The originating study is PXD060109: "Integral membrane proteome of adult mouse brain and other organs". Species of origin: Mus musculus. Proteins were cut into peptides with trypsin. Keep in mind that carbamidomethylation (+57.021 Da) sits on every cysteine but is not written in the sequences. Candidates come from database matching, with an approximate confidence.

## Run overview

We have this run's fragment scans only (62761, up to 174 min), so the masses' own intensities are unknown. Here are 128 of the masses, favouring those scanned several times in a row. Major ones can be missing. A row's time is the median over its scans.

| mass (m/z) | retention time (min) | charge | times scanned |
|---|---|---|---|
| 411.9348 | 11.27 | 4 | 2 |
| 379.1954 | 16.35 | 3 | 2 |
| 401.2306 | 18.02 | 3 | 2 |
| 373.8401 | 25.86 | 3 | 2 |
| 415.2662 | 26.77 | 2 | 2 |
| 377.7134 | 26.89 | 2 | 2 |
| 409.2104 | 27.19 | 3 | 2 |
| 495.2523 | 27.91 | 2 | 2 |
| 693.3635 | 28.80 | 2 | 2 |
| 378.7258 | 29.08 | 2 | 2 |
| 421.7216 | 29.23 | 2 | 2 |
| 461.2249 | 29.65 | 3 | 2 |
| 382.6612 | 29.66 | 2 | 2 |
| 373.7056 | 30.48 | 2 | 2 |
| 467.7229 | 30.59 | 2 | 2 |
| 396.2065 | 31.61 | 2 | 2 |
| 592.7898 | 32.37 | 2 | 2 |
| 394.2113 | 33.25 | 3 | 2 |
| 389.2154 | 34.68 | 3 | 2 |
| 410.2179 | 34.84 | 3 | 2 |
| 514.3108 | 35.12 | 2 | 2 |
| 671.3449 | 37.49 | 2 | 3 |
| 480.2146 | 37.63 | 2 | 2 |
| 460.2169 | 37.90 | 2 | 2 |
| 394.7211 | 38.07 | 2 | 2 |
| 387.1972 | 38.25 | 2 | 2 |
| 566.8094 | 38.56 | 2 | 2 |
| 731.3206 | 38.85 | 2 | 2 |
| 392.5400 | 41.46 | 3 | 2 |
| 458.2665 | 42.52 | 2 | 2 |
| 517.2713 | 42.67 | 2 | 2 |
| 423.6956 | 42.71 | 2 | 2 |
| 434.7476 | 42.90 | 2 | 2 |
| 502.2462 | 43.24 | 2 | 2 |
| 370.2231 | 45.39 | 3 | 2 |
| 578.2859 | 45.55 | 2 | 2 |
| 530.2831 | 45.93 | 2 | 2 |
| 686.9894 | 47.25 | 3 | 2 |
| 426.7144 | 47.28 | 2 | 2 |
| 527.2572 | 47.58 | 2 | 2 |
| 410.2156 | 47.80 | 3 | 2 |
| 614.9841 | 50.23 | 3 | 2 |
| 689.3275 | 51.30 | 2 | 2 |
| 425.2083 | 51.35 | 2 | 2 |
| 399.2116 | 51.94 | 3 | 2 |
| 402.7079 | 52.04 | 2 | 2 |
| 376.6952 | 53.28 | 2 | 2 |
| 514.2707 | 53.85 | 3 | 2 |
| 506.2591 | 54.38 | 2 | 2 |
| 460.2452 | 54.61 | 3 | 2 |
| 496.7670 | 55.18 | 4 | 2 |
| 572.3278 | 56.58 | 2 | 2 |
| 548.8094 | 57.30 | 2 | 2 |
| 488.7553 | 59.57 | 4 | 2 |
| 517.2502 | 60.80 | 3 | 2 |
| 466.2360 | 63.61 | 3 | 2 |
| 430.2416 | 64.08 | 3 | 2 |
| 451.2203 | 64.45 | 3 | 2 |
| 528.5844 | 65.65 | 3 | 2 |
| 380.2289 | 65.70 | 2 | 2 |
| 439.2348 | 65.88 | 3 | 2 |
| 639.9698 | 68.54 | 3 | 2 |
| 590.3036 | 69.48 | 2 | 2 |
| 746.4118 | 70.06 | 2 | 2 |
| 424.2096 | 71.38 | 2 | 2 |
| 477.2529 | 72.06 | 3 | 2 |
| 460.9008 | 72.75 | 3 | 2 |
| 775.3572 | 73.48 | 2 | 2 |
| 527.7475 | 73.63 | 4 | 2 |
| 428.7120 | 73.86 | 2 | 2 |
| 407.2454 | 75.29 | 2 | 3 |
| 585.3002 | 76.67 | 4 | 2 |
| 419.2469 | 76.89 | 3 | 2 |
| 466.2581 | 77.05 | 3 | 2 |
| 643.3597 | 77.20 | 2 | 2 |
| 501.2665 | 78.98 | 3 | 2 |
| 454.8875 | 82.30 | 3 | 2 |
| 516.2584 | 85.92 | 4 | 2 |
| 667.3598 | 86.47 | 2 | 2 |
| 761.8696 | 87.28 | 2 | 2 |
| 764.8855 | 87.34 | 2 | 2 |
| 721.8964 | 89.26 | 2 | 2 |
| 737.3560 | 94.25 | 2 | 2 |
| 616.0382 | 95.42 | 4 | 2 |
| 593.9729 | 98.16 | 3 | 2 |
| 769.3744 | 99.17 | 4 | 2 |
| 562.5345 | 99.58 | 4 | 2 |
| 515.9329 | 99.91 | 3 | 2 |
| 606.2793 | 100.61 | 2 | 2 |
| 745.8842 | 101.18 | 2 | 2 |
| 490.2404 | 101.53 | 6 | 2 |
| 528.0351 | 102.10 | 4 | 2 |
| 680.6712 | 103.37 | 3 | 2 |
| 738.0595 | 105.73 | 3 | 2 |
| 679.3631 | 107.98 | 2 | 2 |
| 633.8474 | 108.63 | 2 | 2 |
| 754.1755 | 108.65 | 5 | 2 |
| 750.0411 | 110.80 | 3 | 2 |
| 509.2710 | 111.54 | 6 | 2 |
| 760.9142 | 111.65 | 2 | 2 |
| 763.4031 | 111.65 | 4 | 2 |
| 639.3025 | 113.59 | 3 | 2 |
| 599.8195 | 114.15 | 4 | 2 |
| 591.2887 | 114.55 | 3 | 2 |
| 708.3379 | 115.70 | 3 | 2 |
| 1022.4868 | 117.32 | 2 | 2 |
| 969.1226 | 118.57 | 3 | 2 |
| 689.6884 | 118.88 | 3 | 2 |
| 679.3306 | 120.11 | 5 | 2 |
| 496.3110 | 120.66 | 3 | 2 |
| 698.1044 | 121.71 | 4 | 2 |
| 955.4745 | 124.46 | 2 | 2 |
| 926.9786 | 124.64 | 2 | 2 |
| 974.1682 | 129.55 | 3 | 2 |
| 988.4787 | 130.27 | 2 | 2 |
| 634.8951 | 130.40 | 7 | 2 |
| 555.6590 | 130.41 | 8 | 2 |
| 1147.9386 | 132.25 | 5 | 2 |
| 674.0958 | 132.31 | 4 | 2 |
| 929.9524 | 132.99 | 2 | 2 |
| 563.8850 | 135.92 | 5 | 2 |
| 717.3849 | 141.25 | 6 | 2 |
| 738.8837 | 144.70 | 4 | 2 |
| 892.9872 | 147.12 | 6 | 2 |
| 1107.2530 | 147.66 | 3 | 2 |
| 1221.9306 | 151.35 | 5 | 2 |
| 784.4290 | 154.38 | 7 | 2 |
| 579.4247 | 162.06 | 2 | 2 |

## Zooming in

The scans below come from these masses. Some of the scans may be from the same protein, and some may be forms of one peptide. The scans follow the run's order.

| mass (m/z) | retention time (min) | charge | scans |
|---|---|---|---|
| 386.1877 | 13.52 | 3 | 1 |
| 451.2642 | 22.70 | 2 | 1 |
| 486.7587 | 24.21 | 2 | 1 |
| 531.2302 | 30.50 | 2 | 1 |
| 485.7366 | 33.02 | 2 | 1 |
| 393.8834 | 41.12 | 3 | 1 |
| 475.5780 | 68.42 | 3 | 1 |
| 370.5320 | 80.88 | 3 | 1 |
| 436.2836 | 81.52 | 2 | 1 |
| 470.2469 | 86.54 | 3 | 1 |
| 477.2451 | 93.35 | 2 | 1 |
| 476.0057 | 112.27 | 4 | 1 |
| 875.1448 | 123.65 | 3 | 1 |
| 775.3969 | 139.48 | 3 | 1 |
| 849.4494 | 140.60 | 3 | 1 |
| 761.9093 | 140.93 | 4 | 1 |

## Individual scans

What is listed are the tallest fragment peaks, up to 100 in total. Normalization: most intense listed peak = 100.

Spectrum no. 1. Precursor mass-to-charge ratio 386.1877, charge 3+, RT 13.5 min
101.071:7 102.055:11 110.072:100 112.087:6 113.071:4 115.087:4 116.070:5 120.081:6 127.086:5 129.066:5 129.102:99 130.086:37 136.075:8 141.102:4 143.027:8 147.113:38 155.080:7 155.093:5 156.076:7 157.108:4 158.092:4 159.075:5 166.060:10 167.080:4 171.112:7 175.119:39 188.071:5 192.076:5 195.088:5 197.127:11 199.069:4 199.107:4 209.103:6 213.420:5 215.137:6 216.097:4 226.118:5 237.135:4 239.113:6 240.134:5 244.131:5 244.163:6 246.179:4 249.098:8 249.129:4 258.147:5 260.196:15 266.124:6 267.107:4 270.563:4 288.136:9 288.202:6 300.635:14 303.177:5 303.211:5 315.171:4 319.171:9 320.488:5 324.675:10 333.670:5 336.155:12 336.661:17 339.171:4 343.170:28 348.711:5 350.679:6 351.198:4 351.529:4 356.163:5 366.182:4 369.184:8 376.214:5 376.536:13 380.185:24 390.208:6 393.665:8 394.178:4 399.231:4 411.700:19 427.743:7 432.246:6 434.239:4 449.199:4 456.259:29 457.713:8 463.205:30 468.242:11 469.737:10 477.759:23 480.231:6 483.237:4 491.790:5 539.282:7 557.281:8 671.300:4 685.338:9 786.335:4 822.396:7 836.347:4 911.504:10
Best match: ELKDAHCQR (confident, 99%)
From: Serine/threonine-protein kinase MRCK alpha (Cdc42bpa, Q3UU96)
Assignments: 175.119 is y1 | 303.177 is y2 | 463.205 is y3 | 300.635 is y4++ | 671.300 is y5 | 336.155 is y5++ | 786.335 is y6 | 393.665 is y6++ | 457.713 is y7++ | 343.170 is y8+++ | 557.281 is b5 | 157.108 is y1-H2O | 158.092 is y1-NH3 | 449.199 is y7-NH3++ | 468.242 is b4-H2O | 539.282 is b5-H2O | 339.171 is b6-NH3++ | 102.055 is a1 | 215.137 is a2 | 380.185 is precursor-H2O+++ | 101.071 is Imm-Q | 110.072 is Imm-H | 112.087 is Imm-R-NH3

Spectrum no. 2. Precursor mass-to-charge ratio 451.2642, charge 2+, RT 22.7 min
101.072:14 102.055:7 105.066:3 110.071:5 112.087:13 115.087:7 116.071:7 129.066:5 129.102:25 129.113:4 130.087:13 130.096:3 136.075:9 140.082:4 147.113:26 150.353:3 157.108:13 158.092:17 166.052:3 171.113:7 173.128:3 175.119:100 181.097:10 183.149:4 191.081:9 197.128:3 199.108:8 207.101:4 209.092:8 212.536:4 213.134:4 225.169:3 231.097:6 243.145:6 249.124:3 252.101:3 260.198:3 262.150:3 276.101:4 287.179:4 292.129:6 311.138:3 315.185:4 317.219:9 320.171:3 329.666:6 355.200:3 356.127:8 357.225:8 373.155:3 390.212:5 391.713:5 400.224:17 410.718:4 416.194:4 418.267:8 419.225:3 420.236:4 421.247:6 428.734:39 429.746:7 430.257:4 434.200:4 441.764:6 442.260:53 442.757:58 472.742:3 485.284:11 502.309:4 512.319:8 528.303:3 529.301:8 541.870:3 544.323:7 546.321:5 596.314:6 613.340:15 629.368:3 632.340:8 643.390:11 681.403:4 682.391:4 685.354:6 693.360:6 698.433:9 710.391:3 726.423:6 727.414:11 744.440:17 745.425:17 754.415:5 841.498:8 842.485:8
Best match: RILESQR (unlikely, 35%) / RLIEQSR (unlikely, 25%) / anything else (possible, 40%)
The fragments do not clearly separate these candidates.
Assignments (first sequence): 175.119 is y1 | 390.212 is y3 | 632.340 is y5 | 745.425 is y6 | 512.319 is b4 | 727.414 is b6 | 157.108 is y1-H2O | 158.092 is y1-NH3 | 710.391 is b6-NH3 | 129.113 is a1 | 442.260 is precursor-H2O++ | 442.757 is precursor-NH3++ | 101.072 is Imm-Q | 102.055 is Imm-E | 112.087 is Imm-R-NH3
Likely co-fragmented peptide: RTVQQLR/2 at m/z 450.77, with 357.225 is b3 | 485.284 is b4 | 544.323 is y4 | 643.390 is y5 | 744.440 is y6

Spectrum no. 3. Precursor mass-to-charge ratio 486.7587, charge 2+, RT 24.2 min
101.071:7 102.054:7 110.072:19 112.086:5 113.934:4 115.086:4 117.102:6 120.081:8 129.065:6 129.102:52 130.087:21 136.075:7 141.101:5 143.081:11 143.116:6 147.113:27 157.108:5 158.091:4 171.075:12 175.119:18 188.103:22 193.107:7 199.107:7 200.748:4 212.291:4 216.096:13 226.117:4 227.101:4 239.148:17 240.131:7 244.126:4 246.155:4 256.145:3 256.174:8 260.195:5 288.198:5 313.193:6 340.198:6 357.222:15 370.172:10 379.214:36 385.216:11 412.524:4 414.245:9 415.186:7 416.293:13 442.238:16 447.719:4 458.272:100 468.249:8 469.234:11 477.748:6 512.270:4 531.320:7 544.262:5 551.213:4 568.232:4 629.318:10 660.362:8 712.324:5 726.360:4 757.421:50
Best match: NTPEDLRK (probable, 85%) / anything else (unlikely, 15%)
From: Protein CASP (Cux1, P70403)
Assignments: 147.113 is y1 | 416.293 is y3 | 531.320 is y4 | 660.362 is y5 | 757.421 is y6 | 379.214 is y6++ | 216.096 is b2 | 129.102 is y1-H2O | 130.087 is y1-NH3 | 188.103 is a2 | 477.748 is precursor-H2O++ | 385.216 is internal DLR | 102.054 is Imm-E | 112.086 is Imm-R-NH3

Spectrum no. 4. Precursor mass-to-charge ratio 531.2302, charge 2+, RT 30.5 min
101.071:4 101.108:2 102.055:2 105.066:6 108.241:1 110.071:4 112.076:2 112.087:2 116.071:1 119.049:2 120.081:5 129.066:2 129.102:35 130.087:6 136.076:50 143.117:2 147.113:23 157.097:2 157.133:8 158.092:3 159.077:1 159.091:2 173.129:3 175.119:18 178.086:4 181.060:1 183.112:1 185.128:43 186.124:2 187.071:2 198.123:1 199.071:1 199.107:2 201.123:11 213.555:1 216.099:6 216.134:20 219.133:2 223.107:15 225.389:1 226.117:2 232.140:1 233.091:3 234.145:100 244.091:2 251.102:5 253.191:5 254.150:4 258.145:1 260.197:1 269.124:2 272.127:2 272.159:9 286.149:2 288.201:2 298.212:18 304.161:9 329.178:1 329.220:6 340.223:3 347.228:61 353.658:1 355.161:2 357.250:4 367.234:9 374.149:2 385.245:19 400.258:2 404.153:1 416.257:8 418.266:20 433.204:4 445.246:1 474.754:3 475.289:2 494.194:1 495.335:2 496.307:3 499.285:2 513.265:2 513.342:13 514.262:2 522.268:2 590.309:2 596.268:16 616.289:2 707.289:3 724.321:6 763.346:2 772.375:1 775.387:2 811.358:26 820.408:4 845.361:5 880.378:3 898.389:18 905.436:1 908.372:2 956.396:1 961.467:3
Best match: YSSQYEER (confident, 99%)
From: Protein CASP (Cux1, P70403)
Assignments: 175.119 is y1 | 304.161 is y2 | 433.204 is y3 | 596.268 is y4 | 724.321 is y5 | 811.358 is y6 | 898.389 is y7 | 251.102 is b2 | 158.092 is y1-NH3 | 286.149 is y2-H2O | 353.658 is y5-H2O++ | 880.378 is y7-H2O | 233.091 is b2-H2O | 223.107 is a2 | 101.071 is Imm-Q | 102.055 is Imm-E | 112.087 is Imm-R-NH3 | 136.076 is Imm-Y

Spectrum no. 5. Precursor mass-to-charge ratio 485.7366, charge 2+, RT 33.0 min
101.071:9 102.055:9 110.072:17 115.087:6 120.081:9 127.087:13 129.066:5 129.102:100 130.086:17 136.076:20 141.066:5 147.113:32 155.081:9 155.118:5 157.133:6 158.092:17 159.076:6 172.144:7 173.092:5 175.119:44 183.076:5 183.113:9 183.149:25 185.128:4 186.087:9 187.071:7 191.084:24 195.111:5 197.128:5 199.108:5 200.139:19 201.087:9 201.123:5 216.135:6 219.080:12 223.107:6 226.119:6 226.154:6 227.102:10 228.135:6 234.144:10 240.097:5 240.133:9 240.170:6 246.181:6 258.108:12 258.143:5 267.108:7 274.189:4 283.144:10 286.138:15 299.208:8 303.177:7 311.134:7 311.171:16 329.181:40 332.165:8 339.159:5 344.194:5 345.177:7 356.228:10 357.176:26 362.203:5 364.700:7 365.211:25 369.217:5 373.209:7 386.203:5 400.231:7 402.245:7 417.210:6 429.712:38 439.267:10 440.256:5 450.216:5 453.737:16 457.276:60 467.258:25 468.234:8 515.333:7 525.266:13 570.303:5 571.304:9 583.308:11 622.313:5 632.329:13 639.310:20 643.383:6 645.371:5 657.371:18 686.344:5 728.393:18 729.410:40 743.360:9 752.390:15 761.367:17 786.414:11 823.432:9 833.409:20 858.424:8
Best match: M(+15.99)ALNYQSK (confident, 99%)
From: Phospholipid-transporting ATPase IH (Atp11a, P98197)
Assignments: 147.113 is y1 | 234.144 is y2 | 362.203 is y3 | 525.266 is y4 | 639.310 is y5 | 752.390 is y6 | 823.432 is y7 | 219.080 is b2 | 332.165 is b3 | 129.102 is y1-H2O | 130.086 is y1-NH3 | 216.135 is y2-H2O | 344.194 is y3-H2O | 345.177 is y3-NH3 | 155.081 is b2-CH4SO | 191.084 is a2 | 453.737 is precursor-CH4SO++ | 101.071 is Imm-Q | 136.076 is Imm-Y

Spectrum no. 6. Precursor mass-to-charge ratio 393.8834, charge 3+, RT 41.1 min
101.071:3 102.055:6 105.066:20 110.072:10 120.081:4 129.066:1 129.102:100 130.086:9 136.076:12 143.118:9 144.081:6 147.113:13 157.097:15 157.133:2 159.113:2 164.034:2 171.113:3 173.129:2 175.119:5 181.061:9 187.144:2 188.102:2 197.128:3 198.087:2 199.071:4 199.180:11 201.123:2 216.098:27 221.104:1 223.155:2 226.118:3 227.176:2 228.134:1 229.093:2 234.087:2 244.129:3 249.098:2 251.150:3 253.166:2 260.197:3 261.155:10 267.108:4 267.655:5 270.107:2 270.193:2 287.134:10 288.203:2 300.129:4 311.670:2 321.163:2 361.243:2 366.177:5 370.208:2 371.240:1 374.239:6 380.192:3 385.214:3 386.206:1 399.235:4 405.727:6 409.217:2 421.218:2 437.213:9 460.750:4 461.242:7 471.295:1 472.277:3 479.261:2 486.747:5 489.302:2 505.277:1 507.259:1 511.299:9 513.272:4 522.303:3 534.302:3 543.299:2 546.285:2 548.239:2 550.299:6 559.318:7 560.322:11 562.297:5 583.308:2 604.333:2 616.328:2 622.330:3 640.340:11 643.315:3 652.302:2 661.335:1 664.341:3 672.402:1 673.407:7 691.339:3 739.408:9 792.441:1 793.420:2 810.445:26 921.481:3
Best match: IREYEQTLK (probable, 90%)
From: Protein CASP (Cux1, P70403)
Assignments: 147.113 is y1 | 260.197 is y2 | 361.243 is y3 | 489.302 is y4 | 270.193 is b2 | 399.235 is b3 | 562.297 is b4 | 691.339 is b5 | 129.102 is y1-H2O | 130.086 is y1-NH3 | 471.295 is y4-H2O | 472.277 is y4-NH3 | 253.166 is b2-NH3 | 371.240 is a3 | 534.302 is a4 | 101.071 is Imm-Q | 102.055 is Imm-E | 136.076 is Imm-Y
Likely co-fragmented peptide: GVSQAVEHINK/3 at m/z 394.55, with 157.097 is b2 | 244.129 is b3 | 261.155 is y2 | 374.239 is y3 | 511.299 is y4 | 640.340 is y5 | 739.408 is y6 | 810.445 is y7 | 921.481 is b9

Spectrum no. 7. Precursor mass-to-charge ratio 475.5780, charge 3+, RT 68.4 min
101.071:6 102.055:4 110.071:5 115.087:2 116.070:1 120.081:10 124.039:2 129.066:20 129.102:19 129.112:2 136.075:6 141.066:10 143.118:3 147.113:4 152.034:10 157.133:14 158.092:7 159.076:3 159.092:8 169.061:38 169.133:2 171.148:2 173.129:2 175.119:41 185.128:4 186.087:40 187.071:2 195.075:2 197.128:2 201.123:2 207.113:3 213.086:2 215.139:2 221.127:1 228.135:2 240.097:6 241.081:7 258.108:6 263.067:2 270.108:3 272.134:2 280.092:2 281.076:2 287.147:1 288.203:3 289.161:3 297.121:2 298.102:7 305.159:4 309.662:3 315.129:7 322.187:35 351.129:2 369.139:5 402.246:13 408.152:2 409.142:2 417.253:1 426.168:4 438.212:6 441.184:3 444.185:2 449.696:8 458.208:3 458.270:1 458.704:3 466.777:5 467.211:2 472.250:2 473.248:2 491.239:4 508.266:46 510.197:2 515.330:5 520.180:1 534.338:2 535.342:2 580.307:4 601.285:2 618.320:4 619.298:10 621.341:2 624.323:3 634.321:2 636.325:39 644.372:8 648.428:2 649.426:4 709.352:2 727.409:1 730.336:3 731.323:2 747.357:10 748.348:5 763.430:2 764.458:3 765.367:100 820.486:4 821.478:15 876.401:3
Best match: LKDNYM(+15.99)EILNR (probable, 90%)
From: Phospholipid-transporting ATPase IH (Atp11a, P98197)
Assignments: 175.119 is y1 | 289.161 is y2 | 402.246 is y3 | 515.330 is y4 | 644.372 is y5 | 634.321 is b5 | 158.092 is y1-NH3 | 272.134 is y2-NH3 | 727.409 is y6-CH4SO | 102.055 is Imm-E | 129.112 is Imm-R | 136.075 is Imm-Y
Likely co-fragmented peptide: GQEQWFR/2 at m/z 475.73, with 186.087 is b2 | 315.129 is b3 | 322.187 is y2 | 508.266 is y3 | 636.325 is y4 | 765.367 is y5

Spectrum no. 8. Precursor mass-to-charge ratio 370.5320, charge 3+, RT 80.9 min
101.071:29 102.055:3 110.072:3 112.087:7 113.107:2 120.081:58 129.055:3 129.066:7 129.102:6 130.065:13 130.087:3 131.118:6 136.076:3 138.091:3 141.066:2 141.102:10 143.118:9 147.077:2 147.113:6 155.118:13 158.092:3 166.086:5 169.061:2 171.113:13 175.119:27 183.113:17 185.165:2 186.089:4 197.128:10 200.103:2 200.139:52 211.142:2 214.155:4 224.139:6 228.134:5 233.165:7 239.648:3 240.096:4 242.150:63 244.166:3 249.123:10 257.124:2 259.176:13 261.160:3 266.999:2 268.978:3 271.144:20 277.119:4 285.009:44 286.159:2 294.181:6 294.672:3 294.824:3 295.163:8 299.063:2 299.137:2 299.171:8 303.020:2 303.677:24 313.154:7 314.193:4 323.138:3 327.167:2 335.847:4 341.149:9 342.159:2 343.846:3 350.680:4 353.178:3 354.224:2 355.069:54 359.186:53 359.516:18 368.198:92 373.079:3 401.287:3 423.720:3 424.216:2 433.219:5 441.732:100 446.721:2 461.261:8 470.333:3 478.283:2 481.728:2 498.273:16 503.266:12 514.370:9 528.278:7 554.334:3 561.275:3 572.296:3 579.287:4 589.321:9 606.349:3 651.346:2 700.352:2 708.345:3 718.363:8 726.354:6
Best match: NLFEQFRR (confident, 99%)
From: Phospholipid-transporting ATPase IH (Atp11a, P98197) (or a close relative)
Assignments: 175.119 is y1 | 478.283 is y3 | 239.648 is y3++ | 606.349 is y4 | 303.677 is y4++ | 368.198 is y5++ | 441.732 is y6++ | 294.824 is y6+++ | 498.273 is y7++ | 228.134 is b2 | 158.092 is y1-NH3 | 314.193 is y2-NH3 | 461.261 is y3-NH3 | 589.321 is y4-NH3 | 295.163 is y4-NH3++ | 718.363 is y5-NH3 | 433.219 is y6-NH3++ | 200.139 is a2 | 233.165 is internal LF-CO | 249.123 is internal FE-CO | 261.160 is internal LF | 277.119 is internal FE | 561.275 is internal EQFR | 101.071 is Imm-Q | 102.055 is Imm-E | 112.087 is Imm-R-NH3 | 120.081 is Imm-F

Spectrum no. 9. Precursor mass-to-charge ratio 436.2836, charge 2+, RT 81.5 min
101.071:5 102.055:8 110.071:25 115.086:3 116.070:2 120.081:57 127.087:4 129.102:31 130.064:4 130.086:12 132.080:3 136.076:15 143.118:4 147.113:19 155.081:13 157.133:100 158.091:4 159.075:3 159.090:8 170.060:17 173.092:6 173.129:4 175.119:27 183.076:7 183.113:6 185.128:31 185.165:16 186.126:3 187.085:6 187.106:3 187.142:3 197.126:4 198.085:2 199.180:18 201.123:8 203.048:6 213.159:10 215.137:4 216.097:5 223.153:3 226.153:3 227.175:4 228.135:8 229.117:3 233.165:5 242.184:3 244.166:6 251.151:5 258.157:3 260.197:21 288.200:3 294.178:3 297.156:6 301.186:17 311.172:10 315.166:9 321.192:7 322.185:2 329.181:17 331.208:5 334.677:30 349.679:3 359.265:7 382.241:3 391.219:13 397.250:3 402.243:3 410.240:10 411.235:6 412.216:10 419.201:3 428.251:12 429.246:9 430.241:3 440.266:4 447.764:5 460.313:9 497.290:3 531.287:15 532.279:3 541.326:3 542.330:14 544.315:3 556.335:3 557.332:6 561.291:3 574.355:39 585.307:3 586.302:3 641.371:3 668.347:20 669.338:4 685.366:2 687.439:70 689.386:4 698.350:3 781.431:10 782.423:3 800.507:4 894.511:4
Best match: ALINTVLK (confident, 99%)
From: Phospholipid-transporting ATPase IH (Atp11a, P98197)
Assignments: 147.113 is y1 | 260.197 is y2 | 359.265 is y3 | 460.313 is y4 | 574.355 is y5 | 687.439 is y6 | 185.128 is b2 | 129.102 is y1-H2O | 130.086 is y1-NH3 | 242.184 is y2-H2O | 557.332 is y5-NH3 | 157.133 is a2 | 297.156 is internal NTV-H2O | 311.172 is internal INT-H2O | 315.166 is internal NTV | 329.181 is internal INT | 428.251 is internal INTV

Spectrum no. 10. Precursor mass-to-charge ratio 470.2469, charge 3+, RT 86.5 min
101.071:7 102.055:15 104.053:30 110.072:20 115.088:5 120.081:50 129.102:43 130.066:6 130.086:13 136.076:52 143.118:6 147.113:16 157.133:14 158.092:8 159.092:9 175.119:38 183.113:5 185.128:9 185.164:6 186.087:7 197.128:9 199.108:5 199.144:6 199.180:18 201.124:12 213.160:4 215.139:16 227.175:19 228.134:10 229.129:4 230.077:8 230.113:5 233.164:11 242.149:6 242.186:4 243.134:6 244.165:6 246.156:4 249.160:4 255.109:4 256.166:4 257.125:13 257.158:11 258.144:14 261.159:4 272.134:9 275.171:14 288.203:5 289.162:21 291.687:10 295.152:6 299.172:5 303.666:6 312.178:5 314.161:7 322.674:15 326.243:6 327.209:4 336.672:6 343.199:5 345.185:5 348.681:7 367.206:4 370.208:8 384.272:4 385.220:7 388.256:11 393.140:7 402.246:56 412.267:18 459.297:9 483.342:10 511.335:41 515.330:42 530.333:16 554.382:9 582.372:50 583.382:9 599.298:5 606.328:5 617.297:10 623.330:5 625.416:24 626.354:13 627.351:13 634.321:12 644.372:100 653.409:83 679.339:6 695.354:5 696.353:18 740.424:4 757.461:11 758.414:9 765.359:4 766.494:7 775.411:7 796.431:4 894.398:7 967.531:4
Compared with scan 7, the neutral mass is about 15.99 Da lighter. Shared peaks include that scan's b5, y1, y2, y3, y4 and y5.
Best match: LKDNYMEILNR (confident, 99%)
From: Phospholipid-transporting ATPase IH (Atp11a, P98197)
Assignments: 175.119 is y1 | 289.162 is y2 | 402.246 is y3 | 515.330 is y4 | 644.372 is y5 | 775.411 is y6 | 242.186 is b2 | 634.321 is b5 | 765.359 is b6 | 894.398 is b7 | 158.092 is y1-NH3 | 272.134 is y2-NH3 | 385.220 is y3-NH3 | 627.351 is y5-NH3 | 617.297 is b5-NH3 | 606.328 is a5 | 393.140 is internal DNY | 102.055 is Imm-E | 104.053 is Imm-M | 136.076 is Imm-Y

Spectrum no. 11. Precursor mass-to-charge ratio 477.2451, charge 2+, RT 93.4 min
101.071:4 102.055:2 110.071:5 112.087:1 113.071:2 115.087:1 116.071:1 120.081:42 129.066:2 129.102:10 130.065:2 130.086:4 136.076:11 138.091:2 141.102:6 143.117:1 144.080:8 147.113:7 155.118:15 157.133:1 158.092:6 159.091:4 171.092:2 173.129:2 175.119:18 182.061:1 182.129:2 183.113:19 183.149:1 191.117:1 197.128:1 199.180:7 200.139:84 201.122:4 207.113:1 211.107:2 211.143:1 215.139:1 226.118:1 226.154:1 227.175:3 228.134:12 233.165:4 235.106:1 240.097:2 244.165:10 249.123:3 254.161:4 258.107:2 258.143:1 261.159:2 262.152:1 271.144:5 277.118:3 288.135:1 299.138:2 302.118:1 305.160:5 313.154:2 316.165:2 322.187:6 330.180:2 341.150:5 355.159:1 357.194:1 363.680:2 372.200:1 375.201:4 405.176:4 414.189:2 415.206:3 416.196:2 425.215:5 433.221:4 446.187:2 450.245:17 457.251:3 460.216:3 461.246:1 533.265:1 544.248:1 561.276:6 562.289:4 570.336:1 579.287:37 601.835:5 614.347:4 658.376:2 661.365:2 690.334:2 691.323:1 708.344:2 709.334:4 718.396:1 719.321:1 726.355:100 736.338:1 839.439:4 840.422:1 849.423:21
Compared with scan 8, the neutral mass is about 156.10 Da lighter. Shared peaks include scan 8's b2 and y1. Shifted by that mass, divided by the ion's charge: scan 8's y3 to 322.187 (y2 here), y4 to 450.245 (y3 here), y6++ to 363.680 (y5++ here).
Best match: NLFEQFR (confident, 99%)
From: Phospholipid-transporting ATPase IH (Atp11a, P98197) (or a close relative)
Assignments: 175.119 is y1 | 322.187 is y2 | 450.245 is y3 | 579.287 is y4 | 726.355 is y5 | 363.680 is y5++ | 839.439 is y6 | 228.134 is b2 | 375.201 is b3 | 158.092 is y1-NH3 | 305.160 is y2-NH3 | 433.221 is y3-NH3 | 561.276 is y4-H2O | 708.344 is y5-H2O | 709.334 is y5-NH3 | 211.107 is b2-NH3 | 357.194 is b3-H2O | 200.139 is a2 | 233.165 is internal LF-CO | 240.097 is internal EQ-H2O | 249.123 is internal FE-CO | 258.107 is internal EQ | 261.159 is internal LF | 277.118 is internal FE | 405.176 is internal FEQ | 101.071 is Imm-Q | 102.055 is Imm-E | 112.087 is Imm-R-NH3 | 120.081 is Imm-F

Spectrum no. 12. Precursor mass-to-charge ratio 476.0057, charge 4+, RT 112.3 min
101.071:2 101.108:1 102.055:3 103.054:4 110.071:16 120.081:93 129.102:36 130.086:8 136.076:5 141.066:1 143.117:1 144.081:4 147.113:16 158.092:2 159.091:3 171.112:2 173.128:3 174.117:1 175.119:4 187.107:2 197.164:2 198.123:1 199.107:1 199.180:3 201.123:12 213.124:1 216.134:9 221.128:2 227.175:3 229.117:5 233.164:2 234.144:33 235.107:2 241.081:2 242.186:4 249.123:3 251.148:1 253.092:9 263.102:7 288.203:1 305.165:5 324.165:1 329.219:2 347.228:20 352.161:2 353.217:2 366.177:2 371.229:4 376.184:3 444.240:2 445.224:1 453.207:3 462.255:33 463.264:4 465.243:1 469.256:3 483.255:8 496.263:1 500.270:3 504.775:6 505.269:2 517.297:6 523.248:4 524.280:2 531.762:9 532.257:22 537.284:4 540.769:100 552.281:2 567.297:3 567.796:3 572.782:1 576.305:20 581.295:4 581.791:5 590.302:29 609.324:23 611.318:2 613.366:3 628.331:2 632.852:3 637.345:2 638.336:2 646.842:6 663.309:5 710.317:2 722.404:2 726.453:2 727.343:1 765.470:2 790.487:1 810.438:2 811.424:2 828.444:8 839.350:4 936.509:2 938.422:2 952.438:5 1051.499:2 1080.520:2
Best match: KLEEQSLHDVLFDLSK (confident, 99%)
From: Phospholipid-transporting ATPase IH (Atp11a, P98197)
Assignments: 147.113 is y1 | 234.144 is y2 | 347.228 is y3 | 174.117 is y3++ | 462.255 is y4 | 609.324 is y5 | 305.165 is y5++ | 722.404 is y6 | 936.509 is y8 | 537.284 is y9++ | 637.345 is y11++ | 242.186 is b2 | 371.229 is b3 | 500.270 is b4 | 628.331 is b5 | 828.444 is b7 | 483.255 is b8++ | 1080.520 is b9 | 540.769 is b9++ | 590.302 is b10++ | 646.842 is b11++ | 129.102 is y1-H2O | 130.086 is y1-NH3 | 216.134 is y2-H2O | 329.219 is y3-H2O | 444.240 is y4-H2O | 445.224 is y4-NH3 | 353.217 is b3-H2O | 810.438 is b7-H2O | 811.424 is b7-NH3 | 531.762 is b9-H2O++ | 532.257 is b9-NH3++ | 581.295 is b10-H2O++ | 581.791 is b10-NH3++ | 638.336 is b11-NH3++ | 101.108 is a1 | 173.128 is internal SL-CO | 201.123 is internal SL | 229.117 is internal DL | 235.107 is internal FD-CO | 251.148 is internal LH | 253.092 is internal HD | 263.102 is internal FD | 352.161 is internal HDV | 366.177 is internal LHD | 376.184 is internal LFD | 453.207 is internal SLHD | 465.243 is internal LHDV | 101.071 is Imm-Q | 102.055 is Imm-E | 110.071 is Imm-H | 120.081 is Imm-F

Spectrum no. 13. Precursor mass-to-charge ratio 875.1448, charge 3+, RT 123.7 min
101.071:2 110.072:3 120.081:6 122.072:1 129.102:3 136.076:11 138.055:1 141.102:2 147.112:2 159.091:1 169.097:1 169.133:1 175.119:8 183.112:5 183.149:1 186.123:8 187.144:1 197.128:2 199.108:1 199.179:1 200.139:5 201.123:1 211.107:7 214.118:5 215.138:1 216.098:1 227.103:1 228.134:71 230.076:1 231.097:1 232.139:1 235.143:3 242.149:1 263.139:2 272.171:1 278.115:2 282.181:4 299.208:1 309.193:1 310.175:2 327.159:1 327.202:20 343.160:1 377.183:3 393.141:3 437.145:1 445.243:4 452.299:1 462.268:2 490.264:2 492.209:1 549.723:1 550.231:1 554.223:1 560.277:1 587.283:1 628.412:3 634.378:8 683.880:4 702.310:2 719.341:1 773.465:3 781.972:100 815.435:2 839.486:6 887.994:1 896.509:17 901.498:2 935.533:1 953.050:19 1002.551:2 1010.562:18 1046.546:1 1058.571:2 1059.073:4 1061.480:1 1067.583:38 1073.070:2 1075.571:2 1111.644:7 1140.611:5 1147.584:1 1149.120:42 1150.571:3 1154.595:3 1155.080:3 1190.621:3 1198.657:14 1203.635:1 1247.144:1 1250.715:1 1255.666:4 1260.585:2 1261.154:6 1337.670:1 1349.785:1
Best match: INVYNDLNDPVVRPLGSENLLLR (confident, 99%)
From: Phospholipid-transporting ATPase IH (Atp11a, P98197)
Assignments: 175.119 is y1 | 628.412 is y5 | 901.498 is y8 | 1111.644 is y10 | 634.378 is y11++ | 781.972 is y14++ | 839.486 is y15++ | 896.509 is y16++ | 953.050 is y17++ | 1010.562 is y18++ | 1067.583 is y19++ | 1149.120 is y20++ | 1198.657 is y21++ | 1255.666 is y22++ | 228.134 is b2 | 327.202 is b3 | 490.264 is b4 | 719.341 is b6 | 1061.480 is b9 | 1250.715 is y11-NH3 | 1349.785 is y12-NH3 | 773.465 is y14-NH3++ | 887.994 is y16-NH3++ | 1058.571 is y19-H2O++ | 1059.073 is y19-NH3++ | 1140.611 is y20-NH3++ | 1247.144 is y22-NH3++ | 211.107 is b2-NH3 | 309.193 is b3-H2O | 310.175 is b3-NH3 | 587.283 is b5-NH3 | 702.310 is b6-NH3 | 200.139 is a2 | 299.208 is a3 | 462.268 is a4 | 169.133 is internal PV-CO | 186.123 is internal NV-CO | 197.128 is internal PV | 214.118 is internal NV | 230.076 is internal ND | 235.143 is internal VY-CO | 263.139 is internal VY | 278.115 is internal YN | 343.160 is internal NDL | 377.183 is internal NVY | 393.141 is internal YND | 452.299 is internal PVVR | 492.209 is internal VYND | 136.076 is Imm-Y

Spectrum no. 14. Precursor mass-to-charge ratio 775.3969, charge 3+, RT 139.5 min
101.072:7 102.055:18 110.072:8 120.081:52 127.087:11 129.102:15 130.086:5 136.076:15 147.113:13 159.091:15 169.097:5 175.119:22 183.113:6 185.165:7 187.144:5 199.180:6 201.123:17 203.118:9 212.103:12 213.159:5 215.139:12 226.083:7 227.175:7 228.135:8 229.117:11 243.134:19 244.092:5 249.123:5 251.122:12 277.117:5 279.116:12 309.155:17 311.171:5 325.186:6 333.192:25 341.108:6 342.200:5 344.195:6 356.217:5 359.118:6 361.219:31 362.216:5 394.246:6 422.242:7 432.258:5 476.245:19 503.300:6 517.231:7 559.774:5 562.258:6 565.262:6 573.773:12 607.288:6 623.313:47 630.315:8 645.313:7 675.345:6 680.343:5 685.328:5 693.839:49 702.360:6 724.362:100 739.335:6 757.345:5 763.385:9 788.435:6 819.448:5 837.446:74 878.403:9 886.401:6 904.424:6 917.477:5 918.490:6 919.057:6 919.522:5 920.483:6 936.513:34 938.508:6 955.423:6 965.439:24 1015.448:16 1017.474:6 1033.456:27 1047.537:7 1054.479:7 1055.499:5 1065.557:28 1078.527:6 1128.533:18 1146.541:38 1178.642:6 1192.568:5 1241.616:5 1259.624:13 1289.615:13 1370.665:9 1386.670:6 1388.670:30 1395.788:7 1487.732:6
Best match: ENDIERFELLEVLTFDSVR (confident, 99%)
From: Phospholipid-transporting ATPase IH (Atp11a, P98197)
Assignments: 175.119 is y1 | 361.219 is y3 | 476.245 is y4 | 623.313 is y5 | 724.362 is y6 | 837.446 is y7 | 936.513 is y8 | 1065.557 is y9 | 1178.642 is y10 | 244.092 is b2 | 359.118 is b3 | 757.345 is b6 | 1033.456 is b8 | 517.231 is b8++ | 1146.541 is b9 | 573.773 is b9++ | 1259.624 is b10 | 630.315 is b10++ | 1388.670 is b11 | 1487.732 is b12 | 344.195 is y3-NH3 | 1047.537 is y9-H2O | 226.083 is b2-H2O | 341.108 is b3-H2O | 739.335 is b6-H2O | 886.401 is b7-H2O | 1015.448 is b8-H2O | 1128.533 is b9-H2O | 565.262 is b9-NH3++ | 1241.616 is b10-H2O | 1370.665 is b11-H2O | 102.055 is a1 | 185.165 is internal VL-CO | 187.144 is internal LT-CO | 199.180 is internal LL-CO | 201.123 is internal DI-CO | 213.159 is internal VL | 215.139 is internal LT | 227.175 is internal LL | 229.117 is internal DI | 243.134 is internal IE | 249.123 is internal TF | 277.117 is internal FE | 342.200 is internal LEV | 356.217 is internal ELL | 562.258 is internal ERFE | 120.081 is Imm-F

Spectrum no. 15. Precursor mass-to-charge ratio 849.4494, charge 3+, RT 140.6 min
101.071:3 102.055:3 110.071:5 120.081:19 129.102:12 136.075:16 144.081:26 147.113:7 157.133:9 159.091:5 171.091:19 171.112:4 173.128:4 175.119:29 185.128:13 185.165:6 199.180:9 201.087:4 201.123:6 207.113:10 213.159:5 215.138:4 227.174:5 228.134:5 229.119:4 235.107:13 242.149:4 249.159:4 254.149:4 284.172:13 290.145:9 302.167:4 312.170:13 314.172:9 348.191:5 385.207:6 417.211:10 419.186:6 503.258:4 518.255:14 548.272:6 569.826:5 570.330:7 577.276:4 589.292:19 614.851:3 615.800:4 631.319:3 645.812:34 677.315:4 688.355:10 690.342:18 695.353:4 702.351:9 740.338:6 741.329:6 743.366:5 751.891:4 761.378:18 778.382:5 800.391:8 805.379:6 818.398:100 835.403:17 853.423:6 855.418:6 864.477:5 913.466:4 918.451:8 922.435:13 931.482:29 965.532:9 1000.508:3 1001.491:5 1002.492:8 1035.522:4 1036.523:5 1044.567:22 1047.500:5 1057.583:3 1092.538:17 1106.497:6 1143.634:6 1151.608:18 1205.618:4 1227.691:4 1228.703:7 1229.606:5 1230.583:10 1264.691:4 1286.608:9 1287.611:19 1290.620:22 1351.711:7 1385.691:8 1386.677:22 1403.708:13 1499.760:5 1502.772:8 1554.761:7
Best match: LAEAYEQIEKDLVLLGATAVEDR (confident, 99%)
From: Phospholipid-transporting ATPase IH (Atp11a, P98197)
Assignments: 175.119 is y1 | 290.145 is y2 | 419.186 is y3 | 518.255 is y4 | 589.292 is y5 | 690.342 is y6 | 761.378 is y7 | 818.398 is y8 | 931.482 is y9 | 1044.567 is y10 | 1143.634 is y11 | 185.128 is b2 | 314.172 is b3 | 385.207 is b4 | 548.272 is b5 | 677.315 is b6 | 805.379 is b7 | 918.451 is b8 | 1047.500 is b9 | 1290.620 is b11 | 645.812 is b11++ | 1403.708 is b12 | 702.351 is b12++ | 1502.772 is b13 | 751.891 is b13++ | 743.366 is y7-H2O | 800.391 is y8-H2O | 913.466 is y9-H2O | 1385.691 is b12-H2O | 1386.677 is b12-NH3 | 157.133 is a2 | 171.112 is internal LG | 185.165 is internal LV-CO | 199.180 is internal LL-CO | 201.087 is internal AE | 201.123 is internal DL-CO | 207.113 is internal AY-CO | 213.159 is internal LV | 227.174 is internal LL | 229.119 is internal DL | 235.107 is internal AY | 242.149 is internal QI | 101.071 is Imm-Q | 102.055 is Imm-E | 136.075 is Imm-Y
Likely co-fragmented peptide: YIGPLTITPTVALIGLSGFQAAGER/3 at m/z 849.14, with 503.258 is y5 | 631.319 is y6 | 778.382 is y7 | 835.403 is y8 | 922.435 is y9 | 1035.522 is y10 | 1092.538 is y11 | 1205.618 is y12 | 1227.691 is b12

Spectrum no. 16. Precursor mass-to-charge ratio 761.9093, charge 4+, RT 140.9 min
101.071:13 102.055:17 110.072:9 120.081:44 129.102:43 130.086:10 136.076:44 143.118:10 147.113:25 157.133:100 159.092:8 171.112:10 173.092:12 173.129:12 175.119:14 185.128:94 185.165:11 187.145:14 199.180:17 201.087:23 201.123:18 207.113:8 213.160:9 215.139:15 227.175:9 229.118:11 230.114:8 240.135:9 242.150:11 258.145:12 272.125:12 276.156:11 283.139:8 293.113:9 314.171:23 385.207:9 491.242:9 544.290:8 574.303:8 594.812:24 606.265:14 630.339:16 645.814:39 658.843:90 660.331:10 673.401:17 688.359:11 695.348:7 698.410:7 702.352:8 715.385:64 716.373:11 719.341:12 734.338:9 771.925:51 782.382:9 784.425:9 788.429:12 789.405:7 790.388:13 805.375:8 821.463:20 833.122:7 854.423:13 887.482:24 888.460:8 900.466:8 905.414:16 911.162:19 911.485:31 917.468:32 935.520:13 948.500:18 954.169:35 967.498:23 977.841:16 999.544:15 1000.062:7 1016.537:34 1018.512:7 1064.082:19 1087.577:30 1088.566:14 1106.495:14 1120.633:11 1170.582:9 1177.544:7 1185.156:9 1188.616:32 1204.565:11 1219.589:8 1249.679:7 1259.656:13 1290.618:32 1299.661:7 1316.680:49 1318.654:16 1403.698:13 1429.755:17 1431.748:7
Relative to scan 15, this peptide measures about 498.28 Da heavier. Recurring here: scan 15's b2, b3, b4, b7, b11, b11++, b12 and b12++. Shifted by that mass: scan 15's y1 to 673.401 (y5 here), y2 to 788.429 (y6 here), y3 to 917.468 (y7 here), y4 to 1016.537 (y8 here), y5 to 1087.577 (y9 here).
Best match: LAEAYEQIEKDLVLLGATAVEDRLQEK (confident, 99%)
From: Phospholipid-transporting ATPase IH (Atp11a, P98197)
Assignments: 147.113 is y1 | 276.156 is y2 | 673.401 is y5 | 788.429 is y6 | 917.468 is y7 | 1016.537 is y8 | 1087.577 is y9 | 544.290 is y9++ | 1188.616 is y10 | 594.812 is y10++ | 1259.656 is y11 | 630.339 is y11++ | 1316.680 is y12 | 658.843 is y12++ | 1429.755 is y13 | 715.385 is y13++ | 771.925 is y14++ | 821.463 is y15++ | 935.520 is y17++ | 1064.082 is y19++ | 1120.633 is y20++ | 833.122 is y22+++ | 887.482 is y23+++ | 911.162 is y24+++ | 954.169 is y25+++ | 977.841 is y26+++ | 185.128 is b2 | 314.171 is b3 | 385.207 is b4 | 805.375 is b7 | 1290.618 is b11 | 645.814 is b11++ | 1403.698 is b12 | 702.352 is b12++ | 129.102 is y1-H2O | 130.086 is y1-NH3 | 258.145 is y2-H2O | 1299.661 is y12-NH3 | 157.133 is a2 | 143.118 is internal LG-CO | 171.112 is internal LG | 173.092 is internal AT | 185.165 is internal LV-CO | 199.180 is internal LL-CO | 201.087 is internal AE | 201.123 is internal DL-CO | 213.160 is internal LV | 227.175 is internal LL | 229.118 is internal DL | 230.114 is internal GAT | 242.150 is internal QI | 272.125 is internal AEA | 293.113 is internal YE | 101.071 is Imm-Q | 102.055 is Imm-E | 136.076 is Imm-Y

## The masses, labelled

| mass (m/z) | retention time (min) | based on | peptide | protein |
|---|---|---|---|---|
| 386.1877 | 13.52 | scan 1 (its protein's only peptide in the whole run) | ELKDAHCQR | Cdc42bpa (rests on one peptide) |
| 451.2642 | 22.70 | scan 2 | RILESQR (only a guess) | - |
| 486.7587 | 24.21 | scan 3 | NTPEDLRK | Cux1 |
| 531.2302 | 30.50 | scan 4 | YSSQYEER | Cux1 |
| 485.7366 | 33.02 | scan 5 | M(+15.99)ALNYQSK | Atp11a |
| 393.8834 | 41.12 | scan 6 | IREYEQTLK | Cux1 |
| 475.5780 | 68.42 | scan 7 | LKDNYM(+15.99)EILNR | Atp11a |
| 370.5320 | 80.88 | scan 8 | NLFEQFRR | Atp11a (or a close relative) |
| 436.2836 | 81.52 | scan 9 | ALINTVLK | Atp11a |
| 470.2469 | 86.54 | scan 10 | LKDNYMEILNR | Atp11a |
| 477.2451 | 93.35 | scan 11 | NLFEQFR | Atp11a (or a close relative) |
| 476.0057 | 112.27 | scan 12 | KLEEQSLHDVLFDLSK | Atp11a |
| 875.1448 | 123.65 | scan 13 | INVYNDLNDPVVRPLGSENLLLR | Atp11a |
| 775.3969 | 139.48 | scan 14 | ENDIERFELLEVLTFDSVR | Atp11a |
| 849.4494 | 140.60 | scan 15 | LAEAYEQIEKDLVLLGATAVEDR | Atp11a |
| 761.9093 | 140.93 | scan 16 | LAEAYEQIEKDLVLLGATAVEDRLQEK | Atp11a |

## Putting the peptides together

- Scans 3, 4 and 6: 3 peptides of Protein CASP (Cux1, P70403). These scans cover residues 55-62, 157-165 and 571-578 of its 678 residues.
- Scans 5, 7, 8, 9, 10, 11, 12, 13, 14, 15 and 16: 10 peptides of Phospholipid-transporting ATPase IH (Atp11a, P98197). These scans cover residues 64-71, 230-252, 275-282, 308-315, 530-559, 644-670 and 719-734 of its 1187 residues. 2 of the peptides could also come from a close relative.